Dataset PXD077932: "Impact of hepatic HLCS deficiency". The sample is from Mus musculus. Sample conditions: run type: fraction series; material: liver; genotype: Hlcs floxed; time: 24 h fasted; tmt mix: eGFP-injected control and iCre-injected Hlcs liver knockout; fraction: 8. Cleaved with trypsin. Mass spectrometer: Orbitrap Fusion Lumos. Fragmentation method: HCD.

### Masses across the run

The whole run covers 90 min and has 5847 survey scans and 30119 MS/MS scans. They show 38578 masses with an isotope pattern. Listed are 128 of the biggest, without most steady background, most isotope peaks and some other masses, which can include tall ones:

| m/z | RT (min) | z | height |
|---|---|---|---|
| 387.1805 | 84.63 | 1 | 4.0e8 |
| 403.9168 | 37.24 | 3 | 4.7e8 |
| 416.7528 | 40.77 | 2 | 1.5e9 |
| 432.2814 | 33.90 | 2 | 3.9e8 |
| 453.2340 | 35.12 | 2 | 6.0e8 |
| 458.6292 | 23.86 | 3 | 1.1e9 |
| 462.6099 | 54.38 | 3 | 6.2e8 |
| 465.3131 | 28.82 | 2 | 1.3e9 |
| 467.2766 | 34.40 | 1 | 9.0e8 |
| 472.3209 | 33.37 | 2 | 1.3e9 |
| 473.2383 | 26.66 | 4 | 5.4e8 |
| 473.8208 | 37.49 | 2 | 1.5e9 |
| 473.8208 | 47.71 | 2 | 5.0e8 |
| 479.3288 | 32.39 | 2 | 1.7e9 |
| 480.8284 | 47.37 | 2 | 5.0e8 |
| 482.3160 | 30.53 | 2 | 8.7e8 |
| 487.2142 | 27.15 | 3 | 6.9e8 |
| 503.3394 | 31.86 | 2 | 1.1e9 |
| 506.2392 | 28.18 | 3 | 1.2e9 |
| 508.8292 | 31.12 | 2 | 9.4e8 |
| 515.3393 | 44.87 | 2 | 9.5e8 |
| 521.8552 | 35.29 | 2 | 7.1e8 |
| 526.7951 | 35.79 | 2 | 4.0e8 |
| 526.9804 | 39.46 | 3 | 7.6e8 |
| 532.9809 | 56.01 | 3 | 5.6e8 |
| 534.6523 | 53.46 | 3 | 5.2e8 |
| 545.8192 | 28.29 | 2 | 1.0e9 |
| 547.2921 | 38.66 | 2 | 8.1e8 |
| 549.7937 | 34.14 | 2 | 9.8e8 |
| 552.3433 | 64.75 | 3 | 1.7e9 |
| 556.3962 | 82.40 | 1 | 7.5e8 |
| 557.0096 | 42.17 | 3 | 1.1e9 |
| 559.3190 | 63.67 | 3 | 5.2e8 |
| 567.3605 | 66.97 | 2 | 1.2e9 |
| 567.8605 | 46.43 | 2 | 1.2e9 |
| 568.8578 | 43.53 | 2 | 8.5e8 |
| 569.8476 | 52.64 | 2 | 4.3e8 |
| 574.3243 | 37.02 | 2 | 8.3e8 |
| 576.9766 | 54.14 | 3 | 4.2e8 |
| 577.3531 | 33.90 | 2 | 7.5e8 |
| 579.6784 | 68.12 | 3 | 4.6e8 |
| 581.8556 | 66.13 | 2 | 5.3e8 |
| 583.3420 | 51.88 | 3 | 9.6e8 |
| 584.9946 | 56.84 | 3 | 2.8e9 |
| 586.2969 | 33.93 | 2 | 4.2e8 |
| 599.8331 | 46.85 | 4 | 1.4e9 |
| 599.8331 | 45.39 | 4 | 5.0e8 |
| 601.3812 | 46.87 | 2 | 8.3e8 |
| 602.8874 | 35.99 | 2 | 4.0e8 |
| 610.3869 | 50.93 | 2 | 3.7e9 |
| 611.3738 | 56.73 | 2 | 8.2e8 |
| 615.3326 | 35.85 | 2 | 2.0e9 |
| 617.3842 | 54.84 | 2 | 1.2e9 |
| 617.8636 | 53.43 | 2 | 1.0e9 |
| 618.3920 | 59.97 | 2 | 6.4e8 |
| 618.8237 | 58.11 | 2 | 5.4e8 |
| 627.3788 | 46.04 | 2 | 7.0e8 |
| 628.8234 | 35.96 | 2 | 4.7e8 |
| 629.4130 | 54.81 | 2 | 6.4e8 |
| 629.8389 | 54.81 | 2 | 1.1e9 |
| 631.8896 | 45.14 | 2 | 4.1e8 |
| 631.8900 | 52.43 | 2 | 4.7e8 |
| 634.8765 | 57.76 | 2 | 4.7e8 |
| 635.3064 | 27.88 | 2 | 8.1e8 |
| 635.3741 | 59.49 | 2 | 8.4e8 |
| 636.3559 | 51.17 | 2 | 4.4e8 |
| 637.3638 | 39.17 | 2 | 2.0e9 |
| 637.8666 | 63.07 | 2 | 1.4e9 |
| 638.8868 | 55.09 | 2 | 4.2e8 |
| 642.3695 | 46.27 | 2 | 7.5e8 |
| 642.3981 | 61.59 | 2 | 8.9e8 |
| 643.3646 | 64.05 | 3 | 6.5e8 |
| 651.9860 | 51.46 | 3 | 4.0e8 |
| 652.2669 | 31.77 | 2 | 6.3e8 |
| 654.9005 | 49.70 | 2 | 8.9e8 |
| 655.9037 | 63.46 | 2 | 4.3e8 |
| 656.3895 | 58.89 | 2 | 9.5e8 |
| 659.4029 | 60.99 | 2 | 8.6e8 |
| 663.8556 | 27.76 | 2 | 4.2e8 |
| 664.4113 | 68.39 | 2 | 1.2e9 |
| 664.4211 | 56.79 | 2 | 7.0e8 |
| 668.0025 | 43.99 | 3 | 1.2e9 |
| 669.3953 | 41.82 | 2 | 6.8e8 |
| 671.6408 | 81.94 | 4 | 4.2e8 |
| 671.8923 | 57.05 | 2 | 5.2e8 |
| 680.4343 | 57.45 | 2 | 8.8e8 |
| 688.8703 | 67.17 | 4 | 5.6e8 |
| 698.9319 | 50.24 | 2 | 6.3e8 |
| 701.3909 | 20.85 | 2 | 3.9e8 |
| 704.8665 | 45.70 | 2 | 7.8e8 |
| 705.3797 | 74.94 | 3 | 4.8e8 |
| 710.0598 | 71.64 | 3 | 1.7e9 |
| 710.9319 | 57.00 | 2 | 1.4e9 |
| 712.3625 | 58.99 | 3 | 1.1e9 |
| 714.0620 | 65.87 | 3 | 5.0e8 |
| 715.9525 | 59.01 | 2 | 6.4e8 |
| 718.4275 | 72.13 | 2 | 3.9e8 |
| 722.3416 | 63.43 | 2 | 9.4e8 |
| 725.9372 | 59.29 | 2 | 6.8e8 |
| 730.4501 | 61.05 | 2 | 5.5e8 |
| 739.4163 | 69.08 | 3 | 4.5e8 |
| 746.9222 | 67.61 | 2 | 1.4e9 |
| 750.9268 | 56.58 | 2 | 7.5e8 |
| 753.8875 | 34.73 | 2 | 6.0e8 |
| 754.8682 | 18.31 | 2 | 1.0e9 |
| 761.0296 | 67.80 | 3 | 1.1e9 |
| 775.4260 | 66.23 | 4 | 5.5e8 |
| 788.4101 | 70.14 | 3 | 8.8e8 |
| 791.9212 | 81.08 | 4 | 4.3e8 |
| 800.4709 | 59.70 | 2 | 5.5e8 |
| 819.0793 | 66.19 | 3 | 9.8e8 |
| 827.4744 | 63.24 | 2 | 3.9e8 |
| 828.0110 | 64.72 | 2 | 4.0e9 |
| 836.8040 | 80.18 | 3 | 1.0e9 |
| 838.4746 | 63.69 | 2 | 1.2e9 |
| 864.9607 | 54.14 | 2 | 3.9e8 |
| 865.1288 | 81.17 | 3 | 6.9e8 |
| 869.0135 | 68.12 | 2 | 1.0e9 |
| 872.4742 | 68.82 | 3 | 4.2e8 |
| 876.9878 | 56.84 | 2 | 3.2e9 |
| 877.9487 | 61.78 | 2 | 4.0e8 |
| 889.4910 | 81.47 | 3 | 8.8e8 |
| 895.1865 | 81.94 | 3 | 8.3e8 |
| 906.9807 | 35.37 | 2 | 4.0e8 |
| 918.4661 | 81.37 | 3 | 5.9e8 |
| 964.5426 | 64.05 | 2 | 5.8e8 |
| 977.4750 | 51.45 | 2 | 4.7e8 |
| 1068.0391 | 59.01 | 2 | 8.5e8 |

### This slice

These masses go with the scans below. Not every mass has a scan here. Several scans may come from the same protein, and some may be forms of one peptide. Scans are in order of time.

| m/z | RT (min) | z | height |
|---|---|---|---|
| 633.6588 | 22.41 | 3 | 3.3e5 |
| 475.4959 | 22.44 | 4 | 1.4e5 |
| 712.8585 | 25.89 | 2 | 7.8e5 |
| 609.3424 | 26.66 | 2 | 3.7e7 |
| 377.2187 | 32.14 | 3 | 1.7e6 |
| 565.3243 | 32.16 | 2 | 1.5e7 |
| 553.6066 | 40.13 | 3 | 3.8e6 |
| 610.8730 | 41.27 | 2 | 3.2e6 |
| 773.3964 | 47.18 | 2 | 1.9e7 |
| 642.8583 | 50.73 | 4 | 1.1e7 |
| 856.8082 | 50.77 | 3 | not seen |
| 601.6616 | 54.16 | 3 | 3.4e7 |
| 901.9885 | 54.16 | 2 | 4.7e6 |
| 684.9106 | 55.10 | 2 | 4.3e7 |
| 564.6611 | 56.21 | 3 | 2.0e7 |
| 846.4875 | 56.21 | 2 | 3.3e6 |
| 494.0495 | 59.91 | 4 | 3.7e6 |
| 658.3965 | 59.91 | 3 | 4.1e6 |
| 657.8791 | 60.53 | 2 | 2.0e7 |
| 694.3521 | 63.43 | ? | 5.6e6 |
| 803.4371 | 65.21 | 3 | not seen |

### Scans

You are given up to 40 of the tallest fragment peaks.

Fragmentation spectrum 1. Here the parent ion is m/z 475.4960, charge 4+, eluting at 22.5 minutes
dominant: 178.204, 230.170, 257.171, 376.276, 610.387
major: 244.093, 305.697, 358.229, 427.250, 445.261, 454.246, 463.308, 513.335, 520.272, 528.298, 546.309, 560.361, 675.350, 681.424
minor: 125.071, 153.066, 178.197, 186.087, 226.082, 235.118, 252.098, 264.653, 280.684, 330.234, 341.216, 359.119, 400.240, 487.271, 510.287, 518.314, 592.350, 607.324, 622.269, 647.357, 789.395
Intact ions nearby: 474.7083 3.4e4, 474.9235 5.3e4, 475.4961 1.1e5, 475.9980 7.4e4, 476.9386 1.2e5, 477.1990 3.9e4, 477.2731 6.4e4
Rank 1: [+229.1629]-QSTENADQDAPHK[+229.1629]
Est. probability: 0.99
Other possibilities: nothing close
Marked peaks: internal NA = 186.087, internal EN-H2O = 226.082, tag ion = 230.170, internal PH = 235.118, internal EN = 244.093, y2²⁺ = 257.171, y3²⁺ = 305.697, a1 = 330.234, y4²⁺ = 341.216, b1 = 358.229, internal DQD = 359.119, y1 = 376.276, b2-H2O = 427.250, b2 = 445.261, y6-NH3²⁺ = 454.246, y2 = 513.335, a3 = 518.314, y7²⁺ = 520.272, b3-H2O = 528.298, b3 = 546.309, y3 = 610.387, a4 = 647.357, b4 = 675.350, y4 = 681.424, b5 = 789.395

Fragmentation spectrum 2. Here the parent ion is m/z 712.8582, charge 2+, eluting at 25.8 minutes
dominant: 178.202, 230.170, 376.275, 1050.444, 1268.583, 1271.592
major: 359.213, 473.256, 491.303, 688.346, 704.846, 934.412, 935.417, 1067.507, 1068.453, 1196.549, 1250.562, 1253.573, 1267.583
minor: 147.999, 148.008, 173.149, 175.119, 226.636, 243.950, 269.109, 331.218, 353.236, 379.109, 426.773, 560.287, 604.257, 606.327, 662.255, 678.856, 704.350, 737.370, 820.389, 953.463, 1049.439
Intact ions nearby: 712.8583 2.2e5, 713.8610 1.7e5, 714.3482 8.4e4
Rank 1: [+229.1629]-ENSQMDDK[+229.1629]
Est. probability: 0.99
Other possibilities: nothing close
Marked peaks: tag ion = 230.170, a1 = 331.218, b1 = 359.213, y1 = 376.275, b2 = 473.256, y2 = 491.303, b3 = 560.287, y3 = 606.327, b4 = 688.346, precursor-NH3²⁺ = 704.350, y4 = 737.370, b6 = 934.412, b7 = 1049.439

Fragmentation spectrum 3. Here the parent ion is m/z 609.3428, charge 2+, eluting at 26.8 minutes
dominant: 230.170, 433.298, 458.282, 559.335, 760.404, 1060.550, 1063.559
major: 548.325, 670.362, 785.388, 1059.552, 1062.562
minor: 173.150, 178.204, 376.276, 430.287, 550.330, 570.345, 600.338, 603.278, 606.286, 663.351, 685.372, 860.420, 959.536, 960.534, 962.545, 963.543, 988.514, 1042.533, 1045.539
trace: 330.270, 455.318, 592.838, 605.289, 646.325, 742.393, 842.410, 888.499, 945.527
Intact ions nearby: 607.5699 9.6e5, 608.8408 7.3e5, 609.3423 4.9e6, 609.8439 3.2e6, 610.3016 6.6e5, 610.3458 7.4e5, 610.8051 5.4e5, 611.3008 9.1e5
Rank 1: [+229.1629]-EVPDDGK[+229.1629]
Est. probability: 0.65
Other possibilities: something else 0.35
Marked peaks: tag ion = 230.170, y1 = 376.276, a2 = 430.287, y2 = 433.298, b2 = 458.282, y3 = 548.325, precursor-H2O²⁺ = 600.338, y4-NH3 = 646.325, y4 = 663.351, b4 = 670.362, y5-H2O = 742.393, y5 = 760.404, b5 = 785.388, b6 = 842.410

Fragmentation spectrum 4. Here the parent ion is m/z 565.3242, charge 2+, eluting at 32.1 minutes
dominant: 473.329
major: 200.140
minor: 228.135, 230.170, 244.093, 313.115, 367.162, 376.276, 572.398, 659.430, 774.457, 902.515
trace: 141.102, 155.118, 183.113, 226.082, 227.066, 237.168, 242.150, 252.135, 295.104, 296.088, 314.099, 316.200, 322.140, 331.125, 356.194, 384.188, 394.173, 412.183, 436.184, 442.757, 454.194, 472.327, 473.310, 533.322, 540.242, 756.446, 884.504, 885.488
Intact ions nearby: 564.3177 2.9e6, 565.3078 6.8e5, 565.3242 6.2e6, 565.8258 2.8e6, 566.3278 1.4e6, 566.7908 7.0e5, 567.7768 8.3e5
Rank 1: NIQDSVPK[+229.1629]
Est. probability: 0.99
Other possibilities: nothing close
Marked peaks: a2 = 200.140, b2 = 228.135, tag ion = 230.170, internal IQ = 242.150, internal QD = 244.093, internal QDS-H2O = 313.115, internal QDS = 331.125, b3 = 356.194, y1 = 376.276, y6-H2O²⁺ = 442.757, b4-NH3 = 454.194, y2 = 473.329, b5-H2O = 540.242, y3 = 572.398, y4 = 659.430, y5-H2O = 756.446, y5 = 774.457, y6-H2O = 884.504, y6-NH3 = 885.488, y6 = 902.515

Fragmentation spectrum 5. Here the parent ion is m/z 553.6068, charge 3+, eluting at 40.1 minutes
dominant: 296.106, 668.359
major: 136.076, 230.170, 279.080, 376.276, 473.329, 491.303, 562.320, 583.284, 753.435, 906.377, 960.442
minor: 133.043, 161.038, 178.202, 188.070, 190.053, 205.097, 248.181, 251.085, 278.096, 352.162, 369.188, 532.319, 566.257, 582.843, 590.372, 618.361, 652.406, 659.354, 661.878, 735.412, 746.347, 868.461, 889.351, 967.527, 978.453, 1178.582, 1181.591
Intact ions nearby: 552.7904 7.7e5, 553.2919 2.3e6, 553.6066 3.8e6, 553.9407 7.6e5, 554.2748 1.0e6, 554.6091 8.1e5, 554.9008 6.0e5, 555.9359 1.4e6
Rank 1: C[+57.0215]YPDRVDYVDK[+229.1629]
Est. probability: 0.99
Other possibilities: nothing close
Marked peaks: a1 = 133.043, immonium Y = 136.076, tag ion = 230.170, a2 = 296.106, internal PDR = 369.188, y1 = 376.276, y2 = 491.303, y7²⁺ = 562.320, internal PDRVD = 583.284, y3 = 590.372, y9-H2O²⁺ = 659.354, y9²⁺ = 668.359, internal PDRVDY = 746.347, y4 = 753.435, y5 = 868.461, b7-NH3 = 889.351, b7 = 906.377, y6 = 967.527

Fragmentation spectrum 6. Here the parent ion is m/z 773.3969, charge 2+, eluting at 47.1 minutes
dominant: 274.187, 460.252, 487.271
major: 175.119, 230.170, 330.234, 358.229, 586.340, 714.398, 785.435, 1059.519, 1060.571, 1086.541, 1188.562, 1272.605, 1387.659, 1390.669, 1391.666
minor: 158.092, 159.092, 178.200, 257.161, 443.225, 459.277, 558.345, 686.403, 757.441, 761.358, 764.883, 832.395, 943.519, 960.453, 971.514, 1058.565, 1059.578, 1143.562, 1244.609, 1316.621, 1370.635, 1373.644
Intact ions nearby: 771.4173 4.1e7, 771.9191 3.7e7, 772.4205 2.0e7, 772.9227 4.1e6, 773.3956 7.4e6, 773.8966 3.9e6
Rank 1: [+229.1629]-QEVQAWDGEVR
Est. probability: 0.99
Other possibilities: nothing close
Marked peaks: y1-NH3 = 158.092, immonium W = 159.092, y1 = 175.119, tag ion = 230.170, y2-NH3 = 257.161, y2 = 274.187, a1 = 330.234, b1 = 358.229, y4-NH3 = 443.225, a2 = 459.277, y4 = 460.252, b2 = 487.271, a3 = 558.345, b3 = 586.340, a4 = 686.403, b4 = 714.398, a5 = 757.441, y6 = 761.358, precursor-NH3²⁺ = 764.883, b5 = 785.435, y7 = 832.395, a6 = 943.519, y8 = 960.453, b6 = 971.514, y9 = 1059.519, b7 = 1086.541, b8 = 1143.562, y10 = 1188.562, a9 = 1244.609, b9 = 1272.605

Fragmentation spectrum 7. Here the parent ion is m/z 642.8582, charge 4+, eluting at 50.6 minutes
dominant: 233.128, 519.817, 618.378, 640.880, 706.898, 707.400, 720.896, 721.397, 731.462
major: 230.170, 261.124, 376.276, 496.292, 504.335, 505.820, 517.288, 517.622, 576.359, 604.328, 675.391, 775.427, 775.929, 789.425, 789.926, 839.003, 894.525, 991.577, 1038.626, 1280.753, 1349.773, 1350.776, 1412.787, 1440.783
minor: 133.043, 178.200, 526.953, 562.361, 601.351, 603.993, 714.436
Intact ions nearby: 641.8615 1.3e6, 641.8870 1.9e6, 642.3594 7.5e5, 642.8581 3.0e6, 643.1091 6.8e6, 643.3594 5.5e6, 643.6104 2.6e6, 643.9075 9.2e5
Rank 1: [+229.1629]-VRPITNQIEC[+57.0215]HPYLNQK[+229.1629]
Est. probability: 0.99
Other possibilities: nothing close
Marked peaks: immonium C(cam) = 133.043, tag ion = 230.170, internal PY-CO = 233.128, internal PY = 261.124, y1 = 376.276, y6²⁺ = 496.292, y2 = 504.335, b7²⁺ = 519.817, b8²⁺ = 576.359, y3-NH3 = 601.351, y3 = 618.378, b9²⁺ = 640.880, y4-NH3 = 714.436, b10²⁺ = 720.896, b10²⁺ isotope = 721.397, y4 = 731.462, b11²⁺ = 789.425, b11²⁺ isotope = 789.926, y5 = 894.525, y6 = 991.577, b7 = 1038.626, b9 = 1280.753, a10 = 1412.787, b10 = 1440.783

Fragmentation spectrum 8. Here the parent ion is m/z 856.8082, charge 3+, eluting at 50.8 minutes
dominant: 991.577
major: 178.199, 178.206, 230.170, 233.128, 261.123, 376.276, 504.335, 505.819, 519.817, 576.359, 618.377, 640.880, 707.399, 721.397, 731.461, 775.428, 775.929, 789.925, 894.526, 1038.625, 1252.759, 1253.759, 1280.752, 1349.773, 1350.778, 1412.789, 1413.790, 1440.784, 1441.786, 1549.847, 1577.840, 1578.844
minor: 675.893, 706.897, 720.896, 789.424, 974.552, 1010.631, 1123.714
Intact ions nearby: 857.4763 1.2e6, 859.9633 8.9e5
Same neutral mass as scan 7, at another charge and at about the same time. Recurring here: that scan's b10²⁺, b11²⁺, y1, y2, y3, y4, y5 and y6.
Rank 1: [+229.1629]-VRPITNQIEC[+57.0215]HPYLNQK[+229.1629]
Est. probability: 0.99
Other possibilities: nothing close
Marked peaks: tag ion = 230.170, internal PY-CO = 233.128, internal PY = 261.123, y1 = 376.276, y2 = 504.335, b7²⁺ = 519.817, b8²⁺ = 576.359, y3 = 618.377, b9²⁺ = 640.880, b10²⁺ = 720.896, b10²⁺ isotope = 721.397, y4 = 731.461, b11²⁺ = 789.424, b11²⁺ isotope = 789.925, y5 = 894.526, y6-NH3 = 974.552, y6 = 991.577, a7 = 1010.631, b7 = 1038.625, a9 = 1252.759, a9 isotope = 1253.759, b9 = 1280.752, a10 = 1412.789, a10 isotope = 1413.790, b10 = 1440.784, b10 isotope = 1441.786, a11 = 1549.847, b11 = 1577.840, b11 isotope = 1578.844

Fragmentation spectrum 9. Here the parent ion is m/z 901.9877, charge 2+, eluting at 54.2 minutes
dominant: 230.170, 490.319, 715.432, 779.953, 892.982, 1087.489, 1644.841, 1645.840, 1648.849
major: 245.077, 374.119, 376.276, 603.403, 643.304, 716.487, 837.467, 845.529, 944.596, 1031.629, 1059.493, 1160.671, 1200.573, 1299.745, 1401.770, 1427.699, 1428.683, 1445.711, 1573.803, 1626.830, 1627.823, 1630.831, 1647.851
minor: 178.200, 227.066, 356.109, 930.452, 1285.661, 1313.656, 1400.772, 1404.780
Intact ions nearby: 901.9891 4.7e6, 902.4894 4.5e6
Rank 1: EDEIRESVEIINK[+229.1629]
Est. probability: 0.99
Other possibilities: nothing close
Marked peaks: b2-H2O = 227.066, tag ion = 230.170, b2 = 245.077, b3-H2O = 356.109, b3 = 374.119, y1 = 376.276, y2 = 490.319, y3 = 603.403, b5 = 643.304, y10²⁺ = 715.432, y4 = 716.487, y11²⁺ = 779.953, y12²⁺ = 837.467, y5 = 845.529, precursor-H2O²⁺ = 892.982, y6 = 944.596, y7 = 1031.629, a9 = 1059.493, b9 = 1087.489, y8 = 1160.671, b10 = 1200.573, a11 = 1285.661, y9-NH3 = 1299.745, b11 = 1313.656, b12 = 1427.699

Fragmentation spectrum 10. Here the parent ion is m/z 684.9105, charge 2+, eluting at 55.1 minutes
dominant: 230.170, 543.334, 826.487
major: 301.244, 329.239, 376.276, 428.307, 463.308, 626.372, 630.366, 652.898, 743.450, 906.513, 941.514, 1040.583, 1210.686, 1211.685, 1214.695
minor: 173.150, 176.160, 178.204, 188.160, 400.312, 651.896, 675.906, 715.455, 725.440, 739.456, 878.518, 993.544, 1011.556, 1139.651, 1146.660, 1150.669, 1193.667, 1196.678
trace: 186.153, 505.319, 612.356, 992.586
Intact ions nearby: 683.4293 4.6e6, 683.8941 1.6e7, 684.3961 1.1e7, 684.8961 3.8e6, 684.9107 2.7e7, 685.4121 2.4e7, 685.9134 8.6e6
Rank 1: [+229.1629]-VVDSLYSK[+229.1629]
Est. probability: 0.99
Other possibilities: nothing close
Marked peaks: tag ion = 230.170, a1 = 301.244, b1 = 329.239, y1 = 376.276, a2 = 400.312, b2 = 428.307, y2 = 463.308, b3 = 543.334, b4-H2O = 612.356, y3 = 626.372, b4 = 630.366, precursor-H2O²⁺ = 675.906, a5 = 715.455, b5-H2O = 725.440, y4 = 739.456, b5 = 743.450, y5 = 826.487, a6 = 878.518, b6 = 906.513, y6 = 941.514, b7 = 993.544, y7 = 1040.583

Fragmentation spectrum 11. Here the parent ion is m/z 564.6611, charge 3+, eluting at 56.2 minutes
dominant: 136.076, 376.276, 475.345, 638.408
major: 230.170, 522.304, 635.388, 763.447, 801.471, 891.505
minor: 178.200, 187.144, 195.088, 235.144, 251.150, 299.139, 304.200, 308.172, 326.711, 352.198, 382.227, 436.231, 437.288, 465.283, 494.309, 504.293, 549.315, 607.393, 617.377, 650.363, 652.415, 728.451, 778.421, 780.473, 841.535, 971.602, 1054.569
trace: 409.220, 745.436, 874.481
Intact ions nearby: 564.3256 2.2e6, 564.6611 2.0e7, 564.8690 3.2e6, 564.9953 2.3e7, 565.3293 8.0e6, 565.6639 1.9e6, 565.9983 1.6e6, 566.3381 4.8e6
Rank 1: LTLHGLQQYYVK[+229.1629]
Est. probability: 0.98
Other possibilities: nothing close
Marked peaks: immonium Y = 136.076, a2 = 187.144, internal HG = 195.088, tag ion = 230.170, internal LH = 251.150, internal LHG = 308.172, internal TLH = 352.198, y1 = 376.276, b7²⁺ = 382.227, internal TLHG = 409.220, internal HGLQ = 436.231, a4 = 437.288, b4 = 465.283, y2 = 475.345, a5 = 494.309, b5-H2O = 504.293, b5 = 522.304, a6 = 607.393, b6-H2O = 617.377, b6 = 635.388, y3 = 638.408, b7-H2O = 745.436, b7 = 763.447, y4 = 801.471, b8-NH3 = 874.481, b8 = 891.505, b9 = 1054.569

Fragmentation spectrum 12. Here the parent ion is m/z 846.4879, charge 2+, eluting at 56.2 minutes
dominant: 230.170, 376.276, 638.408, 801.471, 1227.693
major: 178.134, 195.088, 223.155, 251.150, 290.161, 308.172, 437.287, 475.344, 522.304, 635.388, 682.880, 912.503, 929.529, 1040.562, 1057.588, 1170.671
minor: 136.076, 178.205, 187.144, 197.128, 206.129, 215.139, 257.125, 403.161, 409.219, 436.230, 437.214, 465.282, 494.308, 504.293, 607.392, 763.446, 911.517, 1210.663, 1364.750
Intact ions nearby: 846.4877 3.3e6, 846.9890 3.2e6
The same neutral mass as scan 11, in a different charge state and at about the same time. Recurring here: scan 11's b4, b5, b6, b7, y1, y2, y3 and y4.
Rank 1: LTLHGLQQYYVK[+229.1629]
Est. probability: 0.99
Other possibilities: nothing close
Marked peaks: immonium Y = 136.076, a2 = 187.144, internal HG = 195.088, b2-H2O = 197.128, b2 = 215.139, internal LH-CO = 223.155, tag ion = 230.170, internal LH = 251.150, internal QQ = 257.125, internal LHG = 308.172, y1 = 376.276, internal TLHG = 409.219, internal HGLQ = 436.230, a4 = 437.287, b4 = 465.282, y2 = 475.344, a5 = 494.308, b5-H2O = 504.293, b5 = 522.304, a6 = 607.392, b6 = 635.388, y3 = 638.408, y9²⁺ = 682.880, b7 = 763.446, y4 = 801.471, y5-NH3 = 912.503, y5 = 929.529, y6-NH3 = 1040.562, y6 = 1057.588, y7 = 1170.671, y8-NH3 = 1210.663, y8 = 1227.693, y9 = 1364.750

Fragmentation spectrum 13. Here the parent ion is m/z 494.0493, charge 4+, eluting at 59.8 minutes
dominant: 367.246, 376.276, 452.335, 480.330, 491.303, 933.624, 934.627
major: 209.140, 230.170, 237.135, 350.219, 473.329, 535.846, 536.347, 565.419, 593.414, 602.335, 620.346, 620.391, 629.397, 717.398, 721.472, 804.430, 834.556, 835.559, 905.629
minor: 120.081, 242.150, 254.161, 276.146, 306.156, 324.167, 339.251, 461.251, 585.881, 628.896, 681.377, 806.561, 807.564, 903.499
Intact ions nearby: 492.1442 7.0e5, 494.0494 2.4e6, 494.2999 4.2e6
Rank 1: RPLILQLVHVSPEDK[+229.1629]
Est. probability: 0.99
Other possibilities: nothing close
Marked peaks: tag ion = 230.170, b2-NH3 = 237.135, internal LQ = 242.150, b2 = 254.161, internal HVS-H2O = 306.156, internal HVS = 324.167, a3 = 339.251, b3-NH3 = 350.219, b3 = 367.246, y1 = 376.276, a4 = 452.335, b4 = 480.330, y2 = 491.303, b9²⁺ = 535.846, a5 = 565.419, b5 = 593.414, y3-H2O = 602.335, y3 = 620.346, b11²⁺ = 628.896, y4 = 717.398, b6 = 721.472, y5 = 804.430, a7 = 806.561, b7 = 834.556, y6 = 903.499, a8 = 905.629, b8 = 933.624, b8 isotope = 934.627

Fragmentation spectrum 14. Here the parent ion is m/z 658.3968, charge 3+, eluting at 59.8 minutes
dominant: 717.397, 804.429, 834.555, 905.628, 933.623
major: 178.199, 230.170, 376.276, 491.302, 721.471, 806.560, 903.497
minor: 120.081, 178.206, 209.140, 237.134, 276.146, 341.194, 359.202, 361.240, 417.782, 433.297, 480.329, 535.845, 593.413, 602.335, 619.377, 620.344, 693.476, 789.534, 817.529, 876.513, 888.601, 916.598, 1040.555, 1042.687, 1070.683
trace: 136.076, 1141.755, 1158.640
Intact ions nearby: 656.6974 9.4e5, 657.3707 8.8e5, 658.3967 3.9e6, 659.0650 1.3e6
The same neutral mass as scan 13, at another charge and at about the same time. Recurring here: that scan's b8, b9²⁺, y1, y2, y3, y4, y5 and y6.
Rank 1: RPLILQLVHVSPEDK[+229.1629]
Est. probability: 0.99
Other possibilities: nothing close
Marked peaks: tag ion = 230.170, b2-NH3 = 237.134, y4²⁺ = 359.202, b6²⁺ = 361.240, y1 = 376.276, b7²⁺ = 417.782, b4 = 480.329, y2 = 491.302, b9²⁺ = 535.845, b5 = 593.413, y3-H2O = 602.335, y3 = 620.344, a6 = 693.476, y4 = 717.397, b6 = 721.471, y5 = 804.429, a7 = 806.560, b7-NH3 = 817.529, b7 = 834.555, y6 = 903.497, a8 = 905.628, b8-NH3 = 916.598, b8 = 933.623, y7 = 1040.555, a9 = 1042.687, b9 = 1070.683

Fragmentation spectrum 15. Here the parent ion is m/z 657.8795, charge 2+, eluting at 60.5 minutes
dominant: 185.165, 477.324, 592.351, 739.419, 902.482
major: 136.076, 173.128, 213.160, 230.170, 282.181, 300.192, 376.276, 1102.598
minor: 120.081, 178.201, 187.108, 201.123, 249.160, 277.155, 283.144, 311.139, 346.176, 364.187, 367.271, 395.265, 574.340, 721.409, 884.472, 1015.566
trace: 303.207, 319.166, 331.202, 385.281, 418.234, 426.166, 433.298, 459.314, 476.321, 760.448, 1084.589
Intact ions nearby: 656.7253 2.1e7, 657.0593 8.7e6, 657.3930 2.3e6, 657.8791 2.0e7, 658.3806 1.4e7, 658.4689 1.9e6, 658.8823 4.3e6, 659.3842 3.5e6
Rank 1: LVSLYFDTK[+229.1629]
Est. probability: 0.99
Other possibilities: nothing close
Marked peaks: immonium F = 120.081, immonium Y = 136.076, internal SL-CO = 173.128, a2 = 185.165, internal VS = 187.108, internal SL = 201.123, b2 = 213.160, tag ion = 230.170, internal LY-CO = 249.160, internal LY = 277.155, b3-H2O = 282.181, internal YF-CO = 283.144, b3 = 300.192, internal YF = 311.139, internal SLY-H2O = 346.176, internal SLY = 364.187, y1 = 376.276, b4-H2O = 395.265, internal YFD = 426.166, y2-H2O = 459.314, y2 = 477.324, y3-H2O = 574.340, y3 = 592.351, y4-H2O = 721.409, y4 = 739.419, y5-H2O = 884.472, y5 = 902.482, y6 = 1015.566, y7-H2O = 1084.589, y7 = 1102.598

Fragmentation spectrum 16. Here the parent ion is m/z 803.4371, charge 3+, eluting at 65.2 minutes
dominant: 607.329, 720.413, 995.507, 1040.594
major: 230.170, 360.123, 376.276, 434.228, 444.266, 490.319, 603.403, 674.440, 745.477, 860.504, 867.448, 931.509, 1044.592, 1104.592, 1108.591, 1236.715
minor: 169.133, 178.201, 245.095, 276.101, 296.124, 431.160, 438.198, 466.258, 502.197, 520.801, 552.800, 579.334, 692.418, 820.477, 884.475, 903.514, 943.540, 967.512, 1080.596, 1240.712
Rank 1: [+229.1629]-VDYIM[+15.9949]QLPVPM[+15.9949]DAALNK[+229.1629]
Est. probability: 0.99
Other possibilities: nothing close
Marked peaks: tag ion = 230.170, internal PM[+15.9949] = 245.095, internal M[+15.9949]Q = 276.101, internal PM[+15.9949]D = 360.123, y1 = 376.276, internal PM[+15.9949]DA = 431.160, b2 = 444.266, y2 = 490.319, internal PM[+15.9949]DAA = 502.197, y8-CH4SO²⁺ = 520.801, y8²⁺ = 552.800, a3 = 579.334, y3 = 603.403, b3 = 607.329, y4 = 674.440, a4 = 692.418, b4 = 720.413, y5 = 745.477, y6 = 860.504, b5 = 867.448, b6-CH4SO = 931.509, y7-CH4SO = 943.540, a6 = 967.512, b6 = 995.507, y8-CH4SO = 1040.594, b7-CH4SO = 1044.592, a7 = 1080.596, y8 = 1104.592, b7 = 1108.591, y10-CH4SO = 1236.715, b9-CH4SO = 1240.712

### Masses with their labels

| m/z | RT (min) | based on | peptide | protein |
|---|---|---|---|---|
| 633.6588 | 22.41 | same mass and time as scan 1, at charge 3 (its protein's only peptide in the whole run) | [+229.1629]-QSTENADQDAPHK[+229.1629] | Tmtc3 (rests on one peptide) |
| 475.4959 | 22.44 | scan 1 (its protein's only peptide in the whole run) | [+229.1629]-QSTENADQDAPHK[+229.1629] | Tmtc3 (rests on one peptide) |
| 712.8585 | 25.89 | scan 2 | [+229.1629]-ENSQMDDK[+229.1629] | Vps35 |
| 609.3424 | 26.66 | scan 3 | [+229.1629]-EVPDDGK[+229.1629] (uncertain) | - |
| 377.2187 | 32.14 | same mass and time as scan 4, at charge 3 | NIQDSVPK[+229.1629] | Dnm1l |
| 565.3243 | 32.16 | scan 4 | NIQDSVPK[+229.1629] | Dnm1l |
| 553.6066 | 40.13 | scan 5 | C[+57.0215]YPDRVDYVDK[+229.1629] | Vps35 |
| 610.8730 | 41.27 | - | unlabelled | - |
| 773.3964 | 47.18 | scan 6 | [+229.1629]-QEVQAWDGEVR | Usp5 |
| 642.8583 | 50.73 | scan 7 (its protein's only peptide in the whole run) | [+229.1629]-VRPITNQIEC[+57.0215]HPYLNQK[+229.1629] | Akr1e2 (rests on one peptide) |
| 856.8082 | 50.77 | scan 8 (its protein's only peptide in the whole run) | [+229.1629]-VRPITNQIEC[+57.0215]HPYLNQK[+229.1629] | Akr1e2 (rests on one peptide) |
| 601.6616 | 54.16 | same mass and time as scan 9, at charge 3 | EDEIRESVEIINK[+229.1629] | Oat |
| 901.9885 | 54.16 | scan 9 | EDEIRESVEIINK[+229.1629] | Oat |
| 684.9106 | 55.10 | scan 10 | [+229.1629]-VVDSLYSK[+229.1629] | Psmd11 |
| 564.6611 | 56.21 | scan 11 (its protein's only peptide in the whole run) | LTLHGLQQYYVK[+229.1629] | Ddx39b (or a close relative) (rests on one peptide) |
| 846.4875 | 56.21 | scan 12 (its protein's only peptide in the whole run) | LTLHGLQQYYVK[+229.1629] | Ddx39b (or a close relative) (rests on one peptide) |
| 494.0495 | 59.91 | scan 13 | RPLILQLVHVSPEDK[+229.1629] | Dnm1l |
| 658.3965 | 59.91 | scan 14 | RPLILQLVHVSPEDK[+229.1629] | Dnm1l |
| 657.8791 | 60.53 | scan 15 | LVSLYFDTK[+229.1629] | Psmd11 |
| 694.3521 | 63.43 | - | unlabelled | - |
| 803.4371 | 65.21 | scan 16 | [+229.1629]-VDYIM[+15.9949]QLPVPM[+15.9949]DAALNK[+229.1629] | Usp5 |

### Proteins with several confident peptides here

- Scans 2 and 5: 2 peptides of Vacuolar protein sorting-associated protein 35 (Vps35, Q9EQH3). These scans cover residues 361-371 and 545-552 of its 796 residues.
- Scans 4, 13 and 14: 2 peptides of Dynamin-1-like protein (Dnm1l, Q8K1M6). These scans cover residues 61-75 and 661-668 of its 736 residues.
- Scans 6 and 16: 2 peptides of Ubiquitin carboxyl-terminal hydrolase 5 (Usp5, P56399). These scans cover residues 164-174 and 483-499 of its 858 residues.
- Scans 10 and 15: 2 peptides of 26S proteasome non-ATPase regulatory subunit 11 (Psmd11, Q8BG32). These scans cover residues 133-141 and 410-417 of its 422 residues.